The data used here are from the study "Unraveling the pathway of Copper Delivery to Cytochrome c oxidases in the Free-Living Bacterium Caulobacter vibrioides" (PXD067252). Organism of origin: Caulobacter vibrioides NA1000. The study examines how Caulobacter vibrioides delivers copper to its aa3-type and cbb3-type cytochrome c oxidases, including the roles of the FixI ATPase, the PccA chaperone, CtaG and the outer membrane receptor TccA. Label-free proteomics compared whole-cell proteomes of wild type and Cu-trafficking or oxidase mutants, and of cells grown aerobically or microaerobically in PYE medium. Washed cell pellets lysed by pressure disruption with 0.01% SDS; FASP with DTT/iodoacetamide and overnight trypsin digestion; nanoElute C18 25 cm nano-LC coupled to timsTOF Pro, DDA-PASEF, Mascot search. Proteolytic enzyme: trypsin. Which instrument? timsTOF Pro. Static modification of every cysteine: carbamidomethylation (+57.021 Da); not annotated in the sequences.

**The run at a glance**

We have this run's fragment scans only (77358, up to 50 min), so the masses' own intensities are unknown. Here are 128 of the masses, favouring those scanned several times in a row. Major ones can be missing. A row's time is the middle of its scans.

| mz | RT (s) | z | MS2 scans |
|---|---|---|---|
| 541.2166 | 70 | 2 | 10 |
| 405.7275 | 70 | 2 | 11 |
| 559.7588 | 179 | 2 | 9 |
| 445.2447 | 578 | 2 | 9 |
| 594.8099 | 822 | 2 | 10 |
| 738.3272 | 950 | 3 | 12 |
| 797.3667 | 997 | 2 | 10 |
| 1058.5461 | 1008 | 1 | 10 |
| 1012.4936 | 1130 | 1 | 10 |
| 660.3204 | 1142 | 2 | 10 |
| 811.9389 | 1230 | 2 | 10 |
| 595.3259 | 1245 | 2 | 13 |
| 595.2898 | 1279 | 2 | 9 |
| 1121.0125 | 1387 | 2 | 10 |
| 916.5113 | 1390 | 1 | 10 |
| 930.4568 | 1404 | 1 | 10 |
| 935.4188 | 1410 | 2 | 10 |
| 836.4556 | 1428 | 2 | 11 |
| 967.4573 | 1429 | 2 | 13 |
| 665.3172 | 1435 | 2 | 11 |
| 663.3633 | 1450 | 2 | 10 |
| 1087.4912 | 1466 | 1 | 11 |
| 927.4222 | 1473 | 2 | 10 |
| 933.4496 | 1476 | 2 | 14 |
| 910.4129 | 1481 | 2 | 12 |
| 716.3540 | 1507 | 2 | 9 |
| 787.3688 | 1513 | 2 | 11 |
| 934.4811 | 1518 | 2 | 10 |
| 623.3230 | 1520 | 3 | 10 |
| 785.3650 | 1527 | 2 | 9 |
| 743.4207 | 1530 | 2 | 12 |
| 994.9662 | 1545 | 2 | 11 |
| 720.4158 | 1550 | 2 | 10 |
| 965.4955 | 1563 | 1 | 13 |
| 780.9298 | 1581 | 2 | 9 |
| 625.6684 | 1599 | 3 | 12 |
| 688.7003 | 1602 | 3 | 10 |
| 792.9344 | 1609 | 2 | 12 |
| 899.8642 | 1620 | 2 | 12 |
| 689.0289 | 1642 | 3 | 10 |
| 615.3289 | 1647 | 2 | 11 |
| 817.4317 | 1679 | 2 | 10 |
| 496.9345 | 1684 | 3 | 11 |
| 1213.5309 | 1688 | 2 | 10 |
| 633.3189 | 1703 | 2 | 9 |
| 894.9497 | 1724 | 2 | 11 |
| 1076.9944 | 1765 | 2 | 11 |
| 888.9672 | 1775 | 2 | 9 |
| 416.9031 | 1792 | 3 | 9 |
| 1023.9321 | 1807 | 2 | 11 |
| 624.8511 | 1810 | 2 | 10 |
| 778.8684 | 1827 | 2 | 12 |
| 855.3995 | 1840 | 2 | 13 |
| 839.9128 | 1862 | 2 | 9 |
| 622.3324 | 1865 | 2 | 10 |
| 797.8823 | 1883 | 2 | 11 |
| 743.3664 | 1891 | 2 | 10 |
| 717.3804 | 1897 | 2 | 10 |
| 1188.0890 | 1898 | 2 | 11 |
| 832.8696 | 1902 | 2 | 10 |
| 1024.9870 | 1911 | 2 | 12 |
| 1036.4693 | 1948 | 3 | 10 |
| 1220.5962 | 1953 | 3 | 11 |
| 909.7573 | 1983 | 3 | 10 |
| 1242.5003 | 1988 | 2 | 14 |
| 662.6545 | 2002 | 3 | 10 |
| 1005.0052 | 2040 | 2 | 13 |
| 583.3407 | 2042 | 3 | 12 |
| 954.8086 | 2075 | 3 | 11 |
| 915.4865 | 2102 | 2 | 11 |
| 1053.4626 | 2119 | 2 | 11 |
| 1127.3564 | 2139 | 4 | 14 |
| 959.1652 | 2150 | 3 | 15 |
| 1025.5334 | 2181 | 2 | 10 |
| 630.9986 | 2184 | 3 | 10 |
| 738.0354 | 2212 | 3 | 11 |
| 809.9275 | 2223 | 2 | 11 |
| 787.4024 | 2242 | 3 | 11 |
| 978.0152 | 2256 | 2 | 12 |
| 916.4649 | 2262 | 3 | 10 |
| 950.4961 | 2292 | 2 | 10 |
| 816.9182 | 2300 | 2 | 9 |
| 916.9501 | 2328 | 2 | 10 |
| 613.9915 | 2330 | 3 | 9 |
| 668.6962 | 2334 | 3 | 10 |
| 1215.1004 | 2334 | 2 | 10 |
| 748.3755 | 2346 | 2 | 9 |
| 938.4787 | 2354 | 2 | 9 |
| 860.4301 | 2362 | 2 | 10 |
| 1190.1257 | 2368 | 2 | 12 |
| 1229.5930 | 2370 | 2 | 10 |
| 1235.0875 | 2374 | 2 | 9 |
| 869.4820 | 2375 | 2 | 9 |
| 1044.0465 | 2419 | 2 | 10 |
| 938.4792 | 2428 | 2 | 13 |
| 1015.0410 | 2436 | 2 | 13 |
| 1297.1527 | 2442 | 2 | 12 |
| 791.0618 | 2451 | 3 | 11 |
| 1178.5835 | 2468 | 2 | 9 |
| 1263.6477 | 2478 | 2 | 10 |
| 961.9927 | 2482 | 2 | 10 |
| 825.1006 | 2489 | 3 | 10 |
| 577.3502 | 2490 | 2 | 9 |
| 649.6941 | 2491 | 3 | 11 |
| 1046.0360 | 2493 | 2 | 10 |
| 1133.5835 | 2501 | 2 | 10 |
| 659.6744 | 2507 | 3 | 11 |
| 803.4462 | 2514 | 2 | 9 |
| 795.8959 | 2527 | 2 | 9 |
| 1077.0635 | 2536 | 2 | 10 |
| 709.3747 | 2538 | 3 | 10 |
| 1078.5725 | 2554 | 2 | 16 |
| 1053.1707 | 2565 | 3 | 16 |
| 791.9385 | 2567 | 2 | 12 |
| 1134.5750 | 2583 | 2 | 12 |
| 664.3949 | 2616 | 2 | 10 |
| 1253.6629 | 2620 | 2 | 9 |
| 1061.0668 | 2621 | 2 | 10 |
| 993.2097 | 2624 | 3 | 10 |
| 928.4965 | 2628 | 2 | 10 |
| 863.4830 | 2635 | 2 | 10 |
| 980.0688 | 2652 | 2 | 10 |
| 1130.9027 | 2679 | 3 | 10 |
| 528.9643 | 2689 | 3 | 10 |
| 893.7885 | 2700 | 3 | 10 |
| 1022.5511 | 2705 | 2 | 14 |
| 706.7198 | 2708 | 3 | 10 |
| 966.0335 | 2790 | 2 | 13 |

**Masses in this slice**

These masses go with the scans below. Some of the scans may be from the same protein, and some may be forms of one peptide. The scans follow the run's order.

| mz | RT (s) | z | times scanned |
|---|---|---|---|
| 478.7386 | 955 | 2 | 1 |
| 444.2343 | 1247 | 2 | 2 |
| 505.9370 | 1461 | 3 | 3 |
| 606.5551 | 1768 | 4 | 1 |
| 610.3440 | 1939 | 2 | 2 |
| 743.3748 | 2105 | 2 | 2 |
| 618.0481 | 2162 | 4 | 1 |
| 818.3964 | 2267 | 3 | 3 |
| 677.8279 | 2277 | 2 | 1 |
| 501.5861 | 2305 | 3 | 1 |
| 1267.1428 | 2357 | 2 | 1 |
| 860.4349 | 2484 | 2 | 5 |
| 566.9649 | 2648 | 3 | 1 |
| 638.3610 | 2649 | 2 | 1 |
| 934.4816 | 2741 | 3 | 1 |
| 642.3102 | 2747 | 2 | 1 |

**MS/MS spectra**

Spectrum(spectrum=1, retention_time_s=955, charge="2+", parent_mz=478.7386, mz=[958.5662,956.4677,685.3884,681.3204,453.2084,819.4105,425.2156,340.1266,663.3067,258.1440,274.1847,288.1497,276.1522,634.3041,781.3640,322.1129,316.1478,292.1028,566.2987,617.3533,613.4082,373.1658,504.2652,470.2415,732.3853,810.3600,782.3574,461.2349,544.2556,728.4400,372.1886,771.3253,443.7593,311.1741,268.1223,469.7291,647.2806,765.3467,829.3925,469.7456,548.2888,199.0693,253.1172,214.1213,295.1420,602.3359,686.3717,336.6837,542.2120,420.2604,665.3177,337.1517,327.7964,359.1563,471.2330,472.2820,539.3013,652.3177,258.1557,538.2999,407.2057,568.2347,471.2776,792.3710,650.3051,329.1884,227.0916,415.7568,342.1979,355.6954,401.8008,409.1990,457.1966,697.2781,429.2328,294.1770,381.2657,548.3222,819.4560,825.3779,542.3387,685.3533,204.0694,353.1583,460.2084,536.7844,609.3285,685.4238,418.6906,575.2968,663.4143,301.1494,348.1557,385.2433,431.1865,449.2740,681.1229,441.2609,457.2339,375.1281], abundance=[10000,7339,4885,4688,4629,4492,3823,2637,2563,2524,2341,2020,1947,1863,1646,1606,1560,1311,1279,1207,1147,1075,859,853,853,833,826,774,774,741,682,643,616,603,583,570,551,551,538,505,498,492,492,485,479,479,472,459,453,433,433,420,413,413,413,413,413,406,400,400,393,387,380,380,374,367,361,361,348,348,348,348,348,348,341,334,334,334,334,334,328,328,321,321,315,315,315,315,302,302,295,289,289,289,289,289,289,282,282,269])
Marked peaks: 276.15 (y2) | 504.27 (y4) | 617.35 (y5) | 732.39 (y6) | 819.41 (y7) | 340.13 (b3) | 453.21 (b4) | 566.30 (b5) | 681.32 (b6) | 810.36 (b7) | 258.14 (y2-H2O) | 373.17 (y3-H2O) | 322.11 (b3-H2O) | 548.29 (b5-H2O) | 663.31 (b6-H2O) | 425.22 (a4) | 538.30 (a5) | 469.73 (parent-H2O^2+) | 956.47 (parent) | 316.15 (int(SDI)) | 429.23 (int(SDII))
Leading candidate: HSDIIDQ(deam)K - very high
Source protein: 2-oxoglutarate dehydrogenase E1 component (sucA, A0A0H3C4B5)

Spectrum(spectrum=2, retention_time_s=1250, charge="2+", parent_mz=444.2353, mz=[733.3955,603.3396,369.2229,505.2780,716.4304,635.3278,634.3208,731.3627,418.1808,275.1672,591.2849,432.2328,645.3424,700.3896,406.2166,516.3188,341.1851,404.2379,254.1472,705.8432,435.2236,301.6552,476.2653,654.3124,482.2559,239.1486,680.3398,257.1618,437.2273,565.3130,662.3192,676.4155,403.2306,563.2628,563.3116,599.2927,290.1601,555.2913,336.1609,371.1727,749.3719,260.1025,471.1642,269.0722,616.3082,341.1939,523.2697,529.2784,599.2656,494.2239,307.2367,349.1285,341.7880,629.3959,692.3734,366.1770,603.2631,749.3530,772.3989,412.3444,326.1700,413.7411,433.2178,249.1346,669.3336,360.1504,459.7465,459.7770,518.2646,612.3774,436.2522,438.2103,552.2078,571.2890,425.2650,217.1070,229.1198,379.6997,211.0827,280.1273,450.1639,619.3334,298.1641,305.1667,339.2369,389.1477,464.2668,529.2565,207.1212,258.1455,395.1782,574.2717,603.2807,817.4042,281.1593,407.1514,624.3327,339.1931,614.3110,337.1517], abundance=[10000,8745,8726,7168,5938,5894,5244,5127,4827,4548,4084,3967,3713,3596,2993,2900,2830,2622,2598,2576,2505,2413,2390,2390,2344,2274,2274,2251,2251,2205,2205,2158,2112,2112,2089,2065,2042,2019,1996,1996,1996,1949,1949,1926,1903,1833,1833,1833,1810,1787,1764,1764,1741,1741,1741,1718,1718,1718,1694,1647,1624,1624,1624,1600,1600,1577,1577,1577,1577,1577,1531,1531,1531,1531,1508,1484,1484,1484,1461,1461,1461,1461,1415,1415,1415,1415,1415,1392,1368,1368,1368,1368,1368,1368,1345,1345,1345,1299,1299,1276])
Marked peaks: 275.17 (y2) | 406.22 (y3) | 505.28 (y4) | 634.32 (y5) | 733.40 (y6) | 254.15 (b3) | 482.26 (b5) | 257.16 (y2-H2O) | 258.15 (y2-NH3) | 616.31 (y5-H2O) | 435.22 (parent-H2O^2+)
Leading candidate: GPVEVMQK - very high
Source protein: Lysophospholipid acyltransferase (CCNA_00306, A0A0H3C491)

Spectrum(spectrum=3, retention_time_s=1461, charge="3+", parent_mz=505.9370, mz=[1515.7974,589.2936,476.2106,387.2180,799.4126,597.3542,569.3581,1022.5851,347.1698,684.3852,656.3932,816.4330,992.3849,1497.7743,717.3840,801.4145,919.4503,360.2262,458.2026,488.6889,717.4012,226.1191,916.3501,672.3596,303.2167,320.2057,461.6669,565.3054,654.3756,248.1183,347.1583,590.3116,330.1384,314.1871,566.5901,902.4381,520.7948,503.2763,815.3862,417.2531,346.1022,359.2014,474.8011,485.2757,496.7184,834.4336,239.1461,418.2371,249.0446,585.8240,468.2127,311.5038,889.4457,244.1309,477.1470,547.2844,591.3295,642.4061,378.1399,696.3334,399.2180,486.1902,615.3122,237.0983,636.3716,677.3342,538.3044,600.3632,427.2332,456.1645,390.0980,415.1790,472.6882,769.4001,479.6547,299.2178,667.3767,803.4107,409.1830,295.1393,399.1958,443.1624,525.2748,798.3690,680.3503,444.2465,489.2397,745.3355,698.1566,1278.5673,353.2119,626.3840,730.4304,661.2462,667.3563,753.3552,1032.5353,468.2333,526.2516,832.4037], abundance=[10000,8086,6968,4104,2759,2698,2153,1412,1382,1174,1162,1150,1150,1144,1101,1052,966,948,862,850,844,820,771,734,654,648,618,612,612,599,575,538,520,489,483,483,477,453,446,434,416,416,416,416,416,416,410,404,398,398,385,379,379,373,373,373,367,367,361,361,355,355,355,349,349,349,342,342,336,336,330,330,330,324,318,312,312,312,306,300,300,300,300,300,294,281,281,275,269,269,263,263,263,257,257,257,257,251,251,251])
Marked peaks: 347.17 (y3) | 476.21 (y4) | 589.29 (y5) | 717.38 (y6) | 359.20 (y6^2+) | 832.40 (y7) | 919.45 (y8) | 1032.54 (y9) | 565.31 (y10^2+) | 680.35 (y12^2+) | 387.22 (b3) | 597.35 (b5) | 684.39 (b6) | 799.41 (b7) | 520.79 (b9^2+) | 330.14 (y3-NH3) | 458.20 (y4-H2O) | 815.39 (y7-NH3) | 239.15 (b2-NH3) | 667.36 (b6-NH3) | 1022.59 (b9-H2O) | 569.36 (a5) | 656.39 (a6) | 1515.80 (parent) | 244.13 (int(DK)) | 415.18 (int(LEGD)) | 444.25 (int(ISDK))
Leading candidate: RVMPISDKLEGDR - very high
Source protein: Tellurium resistance protein terC (CCNA_03796, A0A0H3CD83)

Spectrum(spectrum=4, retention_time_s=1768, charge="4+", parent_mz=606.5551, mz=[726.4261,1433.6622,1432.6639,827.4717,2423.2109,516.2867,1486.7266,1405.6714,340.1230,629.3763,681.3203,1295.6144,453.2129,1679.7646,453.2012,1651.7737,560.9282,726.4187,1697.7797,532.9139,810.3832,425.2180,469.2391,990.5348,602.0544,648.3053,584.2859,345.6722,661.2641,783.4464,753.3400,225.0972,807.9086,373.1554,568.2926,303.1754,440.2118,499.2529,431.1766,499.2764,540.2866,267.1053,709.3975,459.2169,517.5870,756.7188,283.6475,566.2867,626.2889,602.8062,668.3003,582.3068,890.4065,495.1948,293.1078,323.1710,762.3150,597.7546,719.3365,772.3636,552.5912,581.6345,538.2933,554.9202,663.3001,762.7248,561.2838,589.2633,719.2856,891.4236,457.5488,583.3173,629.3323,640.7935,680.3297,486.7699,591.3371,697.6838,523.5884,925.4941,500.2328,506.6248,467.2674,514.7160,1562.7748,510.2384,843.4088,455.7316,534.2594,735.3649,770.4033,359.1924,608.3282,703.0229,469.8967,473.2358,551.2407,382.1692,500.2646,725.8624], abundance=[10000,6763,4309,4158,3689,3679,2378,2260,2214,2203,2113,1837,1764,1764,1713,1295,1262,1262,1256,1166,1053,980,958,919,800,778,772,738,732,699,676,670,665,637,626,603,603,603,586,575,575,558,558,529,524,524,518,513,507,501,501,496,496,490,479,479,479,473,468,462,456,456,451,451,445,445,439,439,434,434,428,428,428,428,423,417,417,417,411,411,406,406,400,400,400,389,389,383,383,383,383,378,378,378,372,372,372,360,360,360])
Relative to scan 1, the neutral mass is about 1466.73 Da heavier. The peaks in common include scan 1's b3, b4, b5 and b6.
Marked peaks: 516.29 (y4) | 629.38 (y5) | 726.43 (y6) | 827.47 (y7) | 990.53 (y8) | 1486.73 (y12) | 807.91 (y13^2+) | 581.63 (y14^3+) | 762.72 (y19^3+) | 225.10 (b2) | 340.12 (b3) | 453.21 (b4) | 566.29 (b5) | 283.65 (b5^2+) | 681.32 (b6) | 469.24 (b8^2+) | 584.29 (b10^2+) | 1433.66 (b12) | 532.91 (b13^3+) | 1697.78 (b14) | 499.25 (y4-NH3) | 709.40 (y6-NH3) | 486.77 (y8-H2O^2+) | 735.36 (y12-NH3^2+) | 663.30 (b6-H2O) | 1679.76 (b14-H2O) | 538.29 (a5) | 1405.67 (a12) | 602.05 (parent-H2O^4+) | 359.19 (int(KTE)) | 473.24 (int(DQKT))
Leading candidate: HSDIIDQKTEEHYTPLNNIR - very high
Source protein: 2-oxoglutarate dehydrogenase E1 component (sucA, A0A0H3C4B5)

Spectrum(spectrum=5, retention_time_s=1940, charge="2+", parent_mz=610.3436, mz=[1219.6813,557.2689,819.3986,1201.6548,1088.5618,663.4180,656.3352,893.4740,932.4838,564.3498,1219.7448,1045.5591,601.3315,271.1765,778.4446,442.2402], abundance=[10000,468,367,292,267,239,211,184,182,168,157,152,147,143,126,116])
Marked peaks: 564.35 (y4) | 663.42 (y5) | 778.44 (y6) | 893.47 (y7) | 442.24 (b4) | 557.27 (b5) | 656.34 (b6) | 819.40 (b7) | 932.48 (b8) | 1045.56 (b9) | 271.18 (y2-NH3) | 601.33 (parent-H2O^2+) | 1219.68 (parent)
Leading candidate: LGRDDVYLLR - very high
Source protein: 2-oxoglutarate dehydrogenase E1 component (sucA, A0A0H3C4B5)

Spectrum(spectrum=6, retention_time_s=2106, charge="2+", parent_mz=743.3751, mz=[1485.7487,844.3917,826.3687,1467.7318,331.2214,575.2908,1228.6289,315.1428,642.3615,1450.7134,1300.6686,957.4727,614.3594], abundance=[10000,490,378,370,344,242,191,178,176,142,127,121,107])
Marked peaks: 331.22 (y2) | 575.29 (y4) | 844.39 (y7) | 957.47 (y8) | 1228.63 (y11) | 315.14 (b3) | 642.36 (b6) | 1485.75 (parent)
Leading candidate: WAGLTLPGDEDRR - very high
Source protein: 2-oxoglutarate dehydrogenase E1 component (sucA, A0A0H3C4B5)

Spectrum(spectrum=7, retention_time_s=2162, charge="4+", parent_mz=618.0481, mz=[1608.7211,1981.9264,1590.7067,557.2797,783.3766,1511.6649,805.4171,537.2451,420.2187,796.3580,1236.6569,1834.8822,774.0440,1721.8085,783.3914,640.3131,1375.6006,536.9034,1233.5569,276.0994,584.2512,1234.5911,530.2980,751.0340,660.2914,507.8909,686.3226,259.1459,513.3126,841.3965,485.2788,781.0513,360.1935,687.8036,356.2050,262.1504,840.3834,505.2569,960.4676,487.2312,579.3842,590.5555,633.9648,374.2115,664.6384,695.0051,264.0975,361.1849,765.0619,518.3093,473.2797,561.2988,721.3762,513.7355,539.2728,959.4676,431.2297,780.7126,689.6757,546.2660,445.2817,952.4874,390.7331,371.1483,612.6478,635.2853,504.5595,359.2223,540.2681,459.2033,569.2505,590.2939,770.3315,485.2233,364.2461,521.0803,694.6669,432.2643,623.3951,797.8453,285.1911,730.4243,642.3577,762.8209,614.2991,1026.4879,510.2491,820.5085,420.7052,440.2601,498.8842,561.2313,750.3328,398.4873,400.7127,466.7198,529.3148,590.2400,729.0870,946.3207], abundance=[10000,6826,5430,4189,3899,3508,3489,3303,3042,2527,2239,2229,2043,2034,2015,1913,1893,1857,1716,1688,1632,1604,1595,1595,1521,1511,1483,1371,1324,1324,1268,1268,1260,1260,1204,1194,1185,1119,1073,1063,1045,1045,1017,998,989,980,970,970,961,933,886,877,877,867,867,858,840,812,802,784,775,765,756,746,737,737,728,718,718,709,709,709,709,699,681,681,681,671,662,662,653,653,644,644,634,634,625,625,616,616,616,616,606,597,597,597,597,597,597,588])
Marked peaks: 420.22 (y4) | 557.28 (y5) | 686.32 (y6) | 783.38 (y7) | 840.38 (y8) | 420.71 (y8^2+) | 687.80 (y13^2+) | 1511.66 (y14) | 504.56 (y14^3+) | 1608.72 (y15) | 536.90 (y15^3+) | 1721.81 (y16) | 1834.88 (y17) | 1981.93 (y18) | 751.03 (y21^3+) | 276.10 (b3) | 635.29 (b6) | 539.27 (y5-H2O) | 569.25 (y11-NH3^2+) | 1590.71 (y15-H2O) | 796.36 (y15-NH3^2+) | 360.19 (int(LVM(ox))) | 374.21 (int(M(ox)LL)) | 473.28 (int(LVM(ox)L)) | 584.25 (int(PHGYE))
Leading candidate: MSGLVM(ox)LLPHGYEGQGPEHSSAR - high
Source protein: 2-oxoglutarate dehydrogenase E1 component (sucA, A0A0H3C4B5)

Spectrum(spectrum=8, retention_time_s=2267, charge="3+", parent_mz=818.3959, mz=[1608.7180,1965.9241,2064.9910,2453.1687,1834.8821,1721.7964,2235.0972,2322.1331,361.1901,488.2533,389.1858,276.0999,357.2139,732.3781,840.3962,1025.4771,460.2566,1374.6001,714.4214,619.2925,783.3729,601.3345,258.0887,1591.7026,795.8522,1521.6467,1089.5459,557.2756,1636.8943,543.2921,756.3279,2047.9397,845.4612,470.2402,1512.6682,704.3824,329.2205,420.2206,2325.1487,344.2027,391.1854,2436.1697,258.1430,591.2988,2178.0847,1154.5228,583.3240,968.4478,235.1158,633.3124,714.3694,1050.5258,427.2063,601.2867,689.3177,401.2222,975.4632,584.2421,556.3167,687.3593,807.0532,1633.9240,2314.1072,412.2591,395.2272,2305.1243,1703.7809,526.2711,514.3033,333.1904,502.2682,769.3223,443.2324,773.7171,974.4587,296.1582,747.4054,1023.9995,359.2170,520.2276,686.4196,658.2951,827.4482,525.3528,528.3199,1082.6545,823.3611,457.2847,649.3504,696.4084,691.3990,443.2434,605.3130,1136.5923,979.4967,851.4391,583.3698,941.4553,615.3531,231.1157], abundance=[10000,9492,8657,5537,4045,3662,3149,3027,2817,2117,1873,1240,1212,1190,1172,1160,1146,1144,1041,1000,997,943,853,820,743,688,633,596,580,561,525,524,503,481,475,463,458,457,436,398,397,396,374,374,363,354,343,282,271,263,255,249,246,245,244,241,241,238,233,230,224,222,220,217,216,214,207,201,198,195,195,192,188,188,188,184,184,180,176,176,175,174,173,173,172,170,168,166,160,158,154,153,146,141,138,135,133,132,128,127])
Compared with scan 7, this peptide measures about 16.00 Da lighter. Shared peaks include that scan's b3, y4, y5, y7, y8, y15, y16 and y17. Moved by the same mass: scan 7's b6 to 619.29, y18 to 1965.92.
Marked peaks: 333.19 (y3) | 420.22 (y4) | 557.28 (y5) | 783.37 (y7) | 840.40 (y8) | 968.45 (y9) | 1025.48 (y10) | 1154.52 (y11) | 1374.60 (y13) | 756.33 (y14^2+) | 1608.72 (y15) | 1721.80 (y16) | 1834.88 (y17) | 1965.92 (y18) | 2064.99 (y19) | 2178.08 (y20) | 1089.55 (y20^2+) | 2235.10 (y21) | 2322.13 (y22) | 276.10 (b3) | 389.19 (b4) | 488.25 (b5) | 619.29 (b6) | 732.38 (b7) | 845.46 (b8) | 1136.59 (b11) | 823.36 (y8-NH3) | 1591.70 (y15-NH3) | 795.85 (y15-H2O^2+) | 1703.78 (y16-H2O) | 974.46 (y18-H2O^2+) | 1024.00 (y19-H2O^2+) | 2305.12 (y22-NH3) | 258.09 (b3-H2O) | 470.24 (b5-H2O) | 601.29 (b6-H2O) | 714.37 (b7-H2O) | 827.45 (b8-H2O) | 361.19 (a4) | 460.26 (a5) | 591.30 (a6) | 704.38 (a7) | 2453.17 (parent) | 231.12 (int(VM)) | 258.14 (int(SGL)) | 344.20 (int(LVM)) | 357.21 (int(SGLV)) | 401.22 (int(GLVM)) | 457.28 (int(LVML)) | 584.24 (int(PHGYE))
Leading candidate: MSGLVMLLPHGYEGQGPEHSSAR - very high
Source protein: 2-oxoglutarate dehydrogenase E1 component (sucA, A0A0H3C4B5)

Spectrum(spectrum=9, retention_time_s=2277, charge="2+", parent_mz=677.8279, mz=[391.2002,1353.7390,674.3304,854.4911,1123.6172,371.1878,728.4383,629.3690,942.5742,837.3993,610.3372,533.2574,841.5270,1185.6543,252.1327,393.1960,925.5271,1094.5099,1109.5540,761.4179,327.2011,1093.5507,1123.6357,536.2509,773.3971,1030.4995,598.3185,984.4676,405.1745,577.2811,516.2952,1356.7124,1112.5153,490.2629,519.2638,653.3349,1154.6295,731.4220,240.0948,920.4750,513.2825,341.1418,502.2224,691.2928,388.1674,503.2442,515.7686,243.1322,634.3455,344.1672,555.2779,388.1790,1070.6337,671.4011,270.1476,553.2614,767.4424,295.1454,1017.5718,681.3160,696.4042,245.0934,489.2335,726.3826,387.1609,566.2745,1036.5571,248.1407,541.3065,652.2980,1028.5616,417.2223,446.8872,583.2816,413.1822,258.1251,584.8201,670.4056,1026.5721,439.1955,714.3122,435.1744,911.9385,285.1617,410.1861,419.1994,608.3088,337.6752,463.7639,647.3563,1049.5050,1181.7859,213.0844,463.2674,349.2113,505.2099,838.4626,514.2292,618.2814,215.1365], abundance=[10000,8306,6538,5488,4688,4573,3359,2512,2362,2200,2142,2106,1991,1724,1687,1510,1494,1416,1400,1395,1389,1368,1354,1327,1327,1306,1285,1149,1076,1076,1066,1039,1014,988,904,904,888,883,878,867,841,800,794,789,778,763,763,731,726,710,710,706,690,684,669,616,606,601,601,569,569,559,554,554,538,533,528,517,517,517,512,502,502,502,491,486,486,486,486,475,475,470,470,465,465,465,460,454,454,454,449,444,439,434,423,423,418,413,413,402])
Marked peaks: 391.20 (y3) | 577.28 (y4) | 674.33 (y5) | 337.68 (y5^2+) | 837.40 (y6) | 419.20 (y6^2+) | 984.47 (y7) | 1112.52 (y8) | 243.13 (b2) | 371.19 (b3) | 681.32 (b5) | 327.20 (y3-CH4SO) | 513.28 (y4-CH4SO) | 773.40 (y6-CH4SO) | 215.14 (a2) | 405.17 (int(EQF)) | 439.20 (int(QFY)) | 536.25 (int(QFYP))
Leading candidate: LEQFYPWPM(ox)K - very high
Source protein: 2-oxoglutarate dehydrogenase E1 component (sucA, A0A0H3C4B5)

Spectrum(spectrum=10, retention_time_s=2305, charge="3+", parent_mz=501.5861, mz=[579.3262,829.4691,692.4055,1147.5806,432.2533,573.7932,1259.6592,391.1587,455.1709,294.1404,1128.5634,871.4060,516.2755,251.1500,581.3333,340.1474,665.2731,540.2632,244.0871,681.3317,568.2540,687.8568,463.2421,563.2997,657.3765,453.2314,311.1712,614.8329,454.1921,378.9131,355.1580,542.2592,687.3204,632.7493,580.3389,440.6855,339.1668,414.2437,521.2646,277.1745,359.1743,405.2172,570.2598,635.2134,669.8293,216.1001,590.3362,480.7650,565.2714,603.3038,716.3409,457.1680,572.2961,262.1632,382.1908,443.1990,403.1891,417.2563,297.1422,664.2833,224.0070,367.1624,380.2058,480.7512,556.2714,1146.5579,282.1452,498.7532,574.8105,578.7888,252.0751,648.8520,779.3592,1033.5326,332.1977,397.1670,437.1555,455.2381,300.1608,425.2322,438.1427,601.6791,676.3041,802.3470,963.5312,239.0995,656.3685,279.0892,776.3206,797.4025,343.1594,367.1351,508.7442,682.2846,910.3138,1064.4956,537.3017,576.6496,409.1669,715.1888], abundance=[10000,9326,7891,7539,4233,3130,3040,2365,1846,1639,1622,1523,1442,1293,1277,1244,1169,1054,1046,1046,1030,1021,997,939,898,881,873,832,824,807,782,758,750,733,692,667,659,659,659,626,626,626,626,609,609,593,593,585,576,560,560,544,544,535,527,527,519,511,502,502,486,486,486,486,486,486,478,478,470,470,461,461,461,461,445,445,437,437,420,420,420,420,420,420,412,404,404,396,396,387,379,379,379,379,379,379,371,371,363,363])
Marked peaks: 432.25 (y4) | 579.33 (y5) | 692.41 (y6) | 829.47 (y7) | 480.75 (y8^2+) | 516.28 (y9^2+) | 1146.56 (y10) | 573.79 (y10^2+) | 1259.66 (y11) | 414.24 (y4-H2O) | 1128.56 (y10-H2O) | 565.27 (y10-NH3^2+) | 339.17 (b3-H2O) | 340.15 (b3-NH3) | 454.19 (b4-H2O) | 455.17 (b4-NH3) | 397.17 (b7-H2O^2+) | 216.10 (a2) | 251.15 (int(HL)) | 343.16 (int(NID)) | 382.19 (int(MHL)) | 455.24 (int(HLFG))
Leading candidate: ENIDAMHLFGVTR - very high
Source protein: Methyltransferase (CCNA_00227, A0A0H3C429)

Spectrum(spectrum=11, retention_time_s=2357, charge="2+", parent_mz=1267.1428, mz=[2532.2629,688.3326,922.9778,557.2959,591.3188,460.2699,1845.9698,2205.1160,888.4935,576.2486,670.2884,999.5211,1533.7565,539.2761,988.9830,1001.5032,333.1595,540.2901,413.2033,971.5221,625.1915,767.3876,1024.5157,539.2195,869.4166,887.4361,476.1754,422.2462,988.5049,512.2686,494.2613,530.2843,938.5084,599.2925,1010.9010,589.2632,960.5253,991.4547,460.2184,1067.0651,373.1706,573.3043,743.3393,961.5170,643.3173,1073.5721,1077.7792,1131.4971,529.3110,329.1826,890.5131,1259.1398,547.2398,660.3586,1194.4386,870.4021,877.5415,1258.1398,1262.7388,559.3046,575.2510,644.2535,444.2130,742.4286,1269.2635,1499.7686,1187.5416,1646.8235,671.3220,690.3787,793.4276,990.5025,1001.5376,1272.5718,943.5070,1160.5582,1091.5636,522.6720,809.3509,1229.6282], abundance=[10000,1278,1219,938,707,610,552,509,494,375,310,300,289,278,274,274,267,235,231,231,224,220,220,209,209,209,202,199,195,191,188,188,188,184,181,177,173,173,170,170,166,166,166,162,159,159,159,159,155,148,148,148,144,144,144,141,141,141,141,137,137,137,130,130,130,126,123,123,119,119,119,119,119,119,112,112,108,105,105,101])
Marked peaks: none
Leading candidate: unknown

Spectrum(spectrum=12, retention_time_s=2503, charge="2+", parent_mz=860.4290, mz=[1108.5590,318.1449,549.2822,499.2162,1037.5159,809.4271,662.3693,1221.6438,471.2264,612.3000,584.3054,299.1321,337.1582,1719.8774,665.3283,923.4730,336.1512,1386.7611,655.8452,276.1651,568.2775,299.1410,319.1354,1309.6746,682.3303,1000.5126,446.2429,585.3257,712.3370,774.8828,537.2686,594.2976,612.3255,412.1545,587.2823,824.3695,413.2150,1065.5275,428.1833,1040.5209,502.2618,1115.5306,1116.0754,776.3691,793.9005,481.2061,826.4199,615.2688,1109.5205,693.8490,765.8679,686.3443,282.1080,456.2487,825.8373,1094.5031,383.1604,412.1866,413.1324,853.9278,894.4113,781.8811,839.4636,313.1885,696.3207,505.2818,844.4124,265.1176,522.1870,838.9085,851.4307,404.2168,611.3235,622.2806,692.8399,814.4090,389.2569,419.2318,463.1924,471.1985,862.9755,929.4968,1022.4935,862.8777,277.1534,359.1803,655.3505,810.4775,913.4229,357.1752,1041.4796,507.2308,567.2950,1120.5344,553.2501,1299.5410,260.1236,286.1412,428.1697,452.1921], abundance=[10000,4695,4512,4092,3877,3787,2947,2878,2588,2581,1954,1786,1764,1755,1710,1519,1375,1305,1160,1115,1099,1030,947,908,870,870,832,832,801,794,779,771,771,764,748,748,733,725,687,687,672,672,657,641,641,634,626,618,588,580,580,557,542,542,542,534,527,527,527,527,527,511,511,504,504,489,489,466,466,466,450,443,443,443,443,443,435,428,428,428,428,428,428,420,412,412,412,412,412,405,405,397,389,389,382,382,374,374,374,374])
Marked peaks: 276.17 (y2) | 389.26 (y3) | 549.28 (y4) | 662.37 (y5) | 809.43 (y6) | 923.47 (y7) | 1037.52 (y8) | 1108.56 (y9) | 1221.64 (y10) | 611.32 (y10^2+) | 336.15 (b3) | 499.22 (b4) | 612.30 (b5) | 765.87 (y12-NH3^2+) | 318.14 (b3-H2O) | 481.21 (b4-H2O) | 594.30 (b5-H2O) | 665.33 (b6-H2O) | 894.41 (b8-NH3) | 1041.48 (b9-NH3) | 584.31 (a5) | 851.43 (parent-H2O^2+) | 265.12 (int(TY)) | 277.15 (int(YI)) | 413.22 (int(IANN)) | 428.18 (int(TYY))
Leading candidate: ATYYIANNFICLTR - very high
Source protein: Glycosyltransferase family 1 protein (CCNA_03922, A0A0H3J1H3)

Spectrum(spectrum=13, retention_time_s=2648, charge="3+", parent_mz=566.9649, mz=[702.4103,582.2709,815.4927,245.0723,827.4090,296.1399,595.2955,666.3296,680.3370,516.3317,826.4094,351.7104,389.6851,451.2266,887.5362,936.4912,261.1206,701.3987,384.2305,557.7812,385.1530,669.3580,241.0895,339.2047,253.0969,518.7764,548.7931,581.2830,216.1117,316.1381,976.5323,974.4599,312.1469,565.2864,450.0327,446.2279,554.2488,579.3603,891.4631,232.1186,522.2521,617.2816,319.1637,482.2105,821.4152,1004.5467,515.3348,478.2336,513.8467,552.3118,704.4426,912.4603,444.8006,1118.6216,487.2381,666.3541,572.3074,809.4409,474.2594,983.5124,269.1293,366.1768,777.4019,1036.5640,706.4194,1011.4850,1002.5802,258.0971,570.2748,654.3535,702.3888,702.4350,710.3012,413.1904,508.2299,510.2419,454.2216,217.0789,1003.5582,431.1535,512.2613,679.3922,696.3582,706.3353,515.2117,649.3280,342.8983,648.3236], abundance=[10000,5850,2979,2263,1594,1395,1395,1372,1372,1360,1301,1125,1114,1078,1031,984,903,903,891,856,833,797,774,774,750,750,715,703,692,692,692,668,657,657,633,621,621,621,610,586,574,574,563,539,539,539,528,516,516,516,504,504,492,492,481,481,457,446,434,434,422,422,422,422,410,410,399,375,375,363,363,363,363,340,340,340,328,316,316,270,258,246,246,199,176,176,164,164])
Marked peaks: 451.23 (y3) | 582.27 (y4) | 936.49 (y8) | 702.39 (y12^2+) | 296.14 (b3) | 482.21 (b4) | 595.30 (b5) | 666.33 (b6) | 891.46 (b9) | 446.23 (b9^2+) | 1004.55 (b10) | 648.32 (b6-H2O) | 454.22 (a4) | 976.53 (a10) | 339.20 (int(LAPG))
Leading candidate: THGWLAPGAILMFER - very high
Source protein: Methyltransferase (CCNA_00227, A0A0H3C429)

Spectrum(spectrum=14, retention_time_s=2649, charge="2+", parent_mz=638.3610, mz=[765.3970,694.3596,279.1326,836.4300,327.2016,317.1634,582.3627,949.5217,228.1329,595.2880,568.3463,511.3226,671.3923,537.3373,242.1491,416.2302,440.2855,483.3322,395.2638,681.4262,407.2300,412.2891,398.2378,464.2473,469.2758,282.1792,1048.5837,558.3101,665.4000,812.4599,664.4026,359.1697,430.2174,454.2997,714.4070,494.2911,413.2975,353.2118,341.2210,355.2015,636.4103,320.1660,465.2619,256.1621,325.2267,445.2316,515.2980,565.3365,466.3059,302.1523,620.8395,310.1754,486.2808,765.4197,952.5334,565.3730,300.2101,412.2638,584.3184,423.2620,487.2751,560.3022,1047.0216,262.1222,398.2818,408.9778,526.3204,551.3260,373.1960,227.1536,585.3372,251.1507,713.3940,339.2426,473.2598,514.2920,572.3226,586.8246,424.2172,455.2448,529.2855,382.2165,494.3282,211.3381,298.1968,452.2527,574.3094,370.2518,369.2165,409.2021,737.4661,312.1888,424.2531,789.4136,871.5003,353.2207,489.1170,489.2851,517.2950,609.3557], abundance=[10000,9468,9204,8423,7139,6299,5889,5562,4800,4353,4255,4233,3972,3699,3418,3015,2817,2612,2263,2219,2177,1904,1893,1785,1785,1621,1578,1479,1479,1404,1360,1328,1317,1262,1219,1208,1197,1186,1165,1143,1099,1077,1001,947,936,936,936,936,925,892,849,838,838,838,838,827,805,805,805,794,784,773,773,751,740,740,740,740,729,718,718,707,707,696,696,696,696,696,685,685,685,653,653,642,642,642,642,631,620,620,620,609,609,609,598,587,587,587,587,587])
Marked peaks: 279.13 (y2) | 407.23 (y3) | 464.25 (y4) | 595.29 (y5) | 694.36 (y6) | 765.40 (y7) | 836.43 (y8) | 949.52 (y9) | 1048.58 (y10) | 228.13 (b2) | 327.20 (b3) | 440.29 (b4) | 511.32 (b5) | 582.36 (b6) | 681.43 (b7) | 812.46 (b8) | 310.18 (b3-NH3) | 423.26 (b4-NH3) | 494.29 (b5-NH3) | 565.34 (b6-NH3) | 664.40 (b7-NH3) | 412.29 (a4) | 242.15 (int(AAV)) | 302.15 (int(AVM)) | 317.16 (int(MGK)) | 398.24 (int(NVLA)) | 416.23 (int(VMGK))
Leading candidate: LNVLAAVMGKPY - very high
Source protein: 2-oxoglutarate dehydrogenase E1 component (sucA, A0A0H3C4B5)

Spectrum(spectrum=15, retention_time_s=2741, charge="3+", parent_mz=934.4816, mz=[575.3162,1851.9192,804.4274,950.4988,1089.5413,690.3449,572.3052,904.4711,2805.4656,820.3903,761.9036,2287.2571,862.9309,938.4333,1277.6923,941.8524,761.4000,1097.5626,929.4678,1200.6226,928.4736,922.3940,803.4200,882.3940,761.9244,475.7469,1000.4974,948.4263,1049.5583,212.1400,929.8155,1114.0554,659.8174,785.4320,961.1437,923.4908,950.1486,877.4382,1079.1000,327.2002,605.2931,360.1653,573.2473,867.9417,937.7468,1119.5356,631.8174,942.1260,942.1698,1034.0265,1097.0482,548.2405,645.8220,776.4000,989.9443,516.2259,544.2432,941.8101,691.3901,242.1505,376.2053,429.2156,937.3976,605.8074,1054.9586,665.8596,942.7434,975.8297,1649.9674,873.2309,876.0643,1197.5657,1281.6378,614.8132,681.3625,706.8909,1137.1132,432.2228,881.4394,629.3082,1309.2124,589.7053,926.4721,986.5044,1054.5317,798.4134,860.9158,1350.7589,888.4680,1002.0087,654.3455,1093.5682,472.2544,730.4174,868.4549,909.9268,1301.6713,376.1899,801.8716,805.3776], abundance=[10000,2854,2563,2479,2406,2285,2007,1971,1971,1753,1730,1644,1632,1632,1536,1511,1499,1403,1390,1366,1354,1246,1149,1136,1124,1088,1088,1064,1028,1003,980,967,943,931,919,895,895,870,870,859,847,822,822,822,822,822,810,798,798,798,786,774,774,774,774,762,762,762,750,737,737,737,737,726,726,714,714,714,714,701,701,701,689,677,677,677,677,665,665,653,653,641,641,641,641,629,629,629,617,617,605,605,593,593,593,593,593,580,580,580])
Marked peaks: 575.32 (y5) | 690.34 (y6) | 803.42 (y7) | 950.50 (y8) | 475.75 (y8^2+) | 1049.56 (y9) | 1277.69 (y11) | 761.40 (y13^2+) | 904.47 (y17^2+) | 516.23 (b5) | 573.25 (b6) | 605.29 (b13^2+) | 820.39 (b17^2+) | 1851.92 (b19) | 926.47 (b19^2+) | 1114.06 (b22^2+) | 785.43 (y7-H2O) | 631.82 (b14-H2O^2+) | 867.94 (b18-H2O^2+) | 928.47 (parent-H2O^3+) | 572.31 (int(PFDIV)) | 761.90 (y13^2+ isotope)
Leading candidate: DATDLGPRPASAGAPFDIVFLDPPYAK - high
Source protein: Methyltransferase (CCNA_00227, A0A0H3C429)

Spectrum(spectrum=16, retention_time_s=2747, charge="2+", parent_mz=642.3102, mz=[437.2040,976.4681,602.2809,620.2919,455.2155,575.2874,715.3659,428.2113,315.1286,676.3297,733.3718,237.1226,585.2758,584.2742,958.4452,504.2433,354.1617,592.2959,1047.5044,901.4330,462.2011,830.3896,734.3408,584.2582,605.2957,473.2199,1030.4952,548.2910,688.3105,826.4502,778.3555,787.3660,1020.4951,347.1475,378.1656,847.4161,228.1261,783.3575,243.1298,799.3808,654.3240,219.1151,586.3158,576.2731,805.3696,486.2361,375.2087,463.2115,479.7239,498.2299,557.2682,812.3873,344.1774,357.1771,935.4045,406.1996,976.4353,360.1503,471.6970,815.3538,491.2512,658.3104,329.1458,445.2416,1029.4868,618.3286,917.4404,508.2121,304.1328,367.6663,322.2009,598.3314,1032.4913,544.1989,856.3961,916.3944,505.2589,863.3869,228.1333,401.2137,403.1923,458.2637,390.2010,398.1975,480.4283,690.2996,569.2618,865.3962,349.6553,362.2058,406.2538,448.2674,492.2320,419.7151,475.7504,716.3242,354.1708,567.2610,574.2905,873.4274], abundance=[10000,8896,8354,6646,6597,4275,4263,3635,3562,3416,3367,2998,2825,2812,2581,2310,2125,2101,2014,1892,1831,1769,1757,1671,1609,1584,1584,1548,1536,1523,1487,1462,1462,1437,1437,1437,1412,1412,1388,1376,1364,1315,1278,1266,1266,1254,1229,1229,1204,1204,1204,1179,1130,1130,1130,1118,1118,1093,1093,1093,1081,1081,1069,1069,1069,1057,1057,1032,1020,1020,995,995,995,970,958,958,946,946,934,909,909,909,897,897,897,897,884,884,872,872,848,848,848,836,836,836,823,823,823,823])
Marked peaks: 237.12 (y2) | 437.20 (y4) | 243.13 (b2) | 473.22 (b4) | 620.29 (b5) | 733.37 (b6) | 847.42 (b7) | 976.47 (b8) | 1047.50 (b9) | 354.16 (b3-H2O) | 455.22 (b4-H2O) | 602.28 (b5-H2O) | 715.37 (b6-H2O) | 830.39 (b7-NH3) | 958.45 (b8-H2O) | 1029.49 (b9-H2O) | 344.18 (a3) | 592.30 (a5) | 315.13 (int(NEA)) | 357.18 (int(LNE)) | 362.21 (int(TFL)) | 378.17 (int(ETF)) | 428.21 (int(LNEA)) | 491.25 (int(LETF)) | 504.24 (int(FLNE))
Leading candidate: ELETFLNEAFA - very high
Source protein: 2-oxoglutarate dehydrogenase E1 component (sucA, A0A0H3C4B5)

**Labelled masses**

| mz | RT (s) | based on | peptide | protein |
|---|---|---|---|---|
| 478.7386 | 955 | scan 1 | HSDIIDQ(deam)K | sucA |
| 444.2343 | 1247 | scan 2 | GPVEVMQK | Lysophospholipid acyltransferase (A0A0H3C491) |
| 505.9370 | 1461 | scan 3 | RVMPISDKLEGDR | Tellurium resistance protein terC (A0A0H3CD83) |
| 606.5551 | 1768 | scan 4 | HSDIIDQKTEEHYTPLNNIR | sucA |
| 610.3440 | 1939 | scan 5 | LGRDDVYLLR | sucA |
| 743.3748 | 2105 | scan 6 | WAGLTLPGDEDRR | sucA |
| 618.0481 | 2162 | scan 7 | MSGLVM(ox)LLPHGYEGQGPEHSSAR | sucA |
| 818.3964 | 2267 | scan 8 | MSGLVMLLPHGYEGQGPEHSSAR | sucA |
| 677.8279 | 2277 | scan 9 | LEQFYPWPM(ox)K | sucA |
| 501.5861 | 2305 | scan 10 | ENIDAMHLFGVTR | Methyltransferase (A0A0H3C429) |
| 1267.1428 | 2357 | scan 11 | unknown | - |
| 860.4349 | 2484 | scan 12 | ATYYIANNFICLTR | Glycosyltransferase family 1 protein (A0A0H3J1H3) |
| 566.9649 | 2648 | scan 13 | THGWLAPGAILMFER | Methyltransferase (A0A0H3C429) |
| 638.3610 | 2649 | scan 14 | LNVLAAVMGKPY | sucA |
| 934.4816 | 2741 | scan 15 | DATDLGPRPASAGAPFDIVFLDPPYAK | Methyltransferase (A0A0H3C429) |
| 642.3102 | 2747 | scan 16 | ELETFLNEAFA | sucA |

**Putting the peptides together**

- Scans 1, 4, 5, 6, 7, 8, 9, 14 and 16: 8 peptides of 2-oxoglutarate dehydrogenase E1 component (sucA, A0A0H3C4B5). These scans cover residues 297-308, 574-586, 669-688, 753-775, 888-907 and 977-987 of its 987 residues.
- Scans 10, 13 and 15: 3 peptides of Methyltransferase (CCNA_00227, A0A0H3C429). These scans cover residues 87-99, 104-130 and 142-156 of its 188 residues.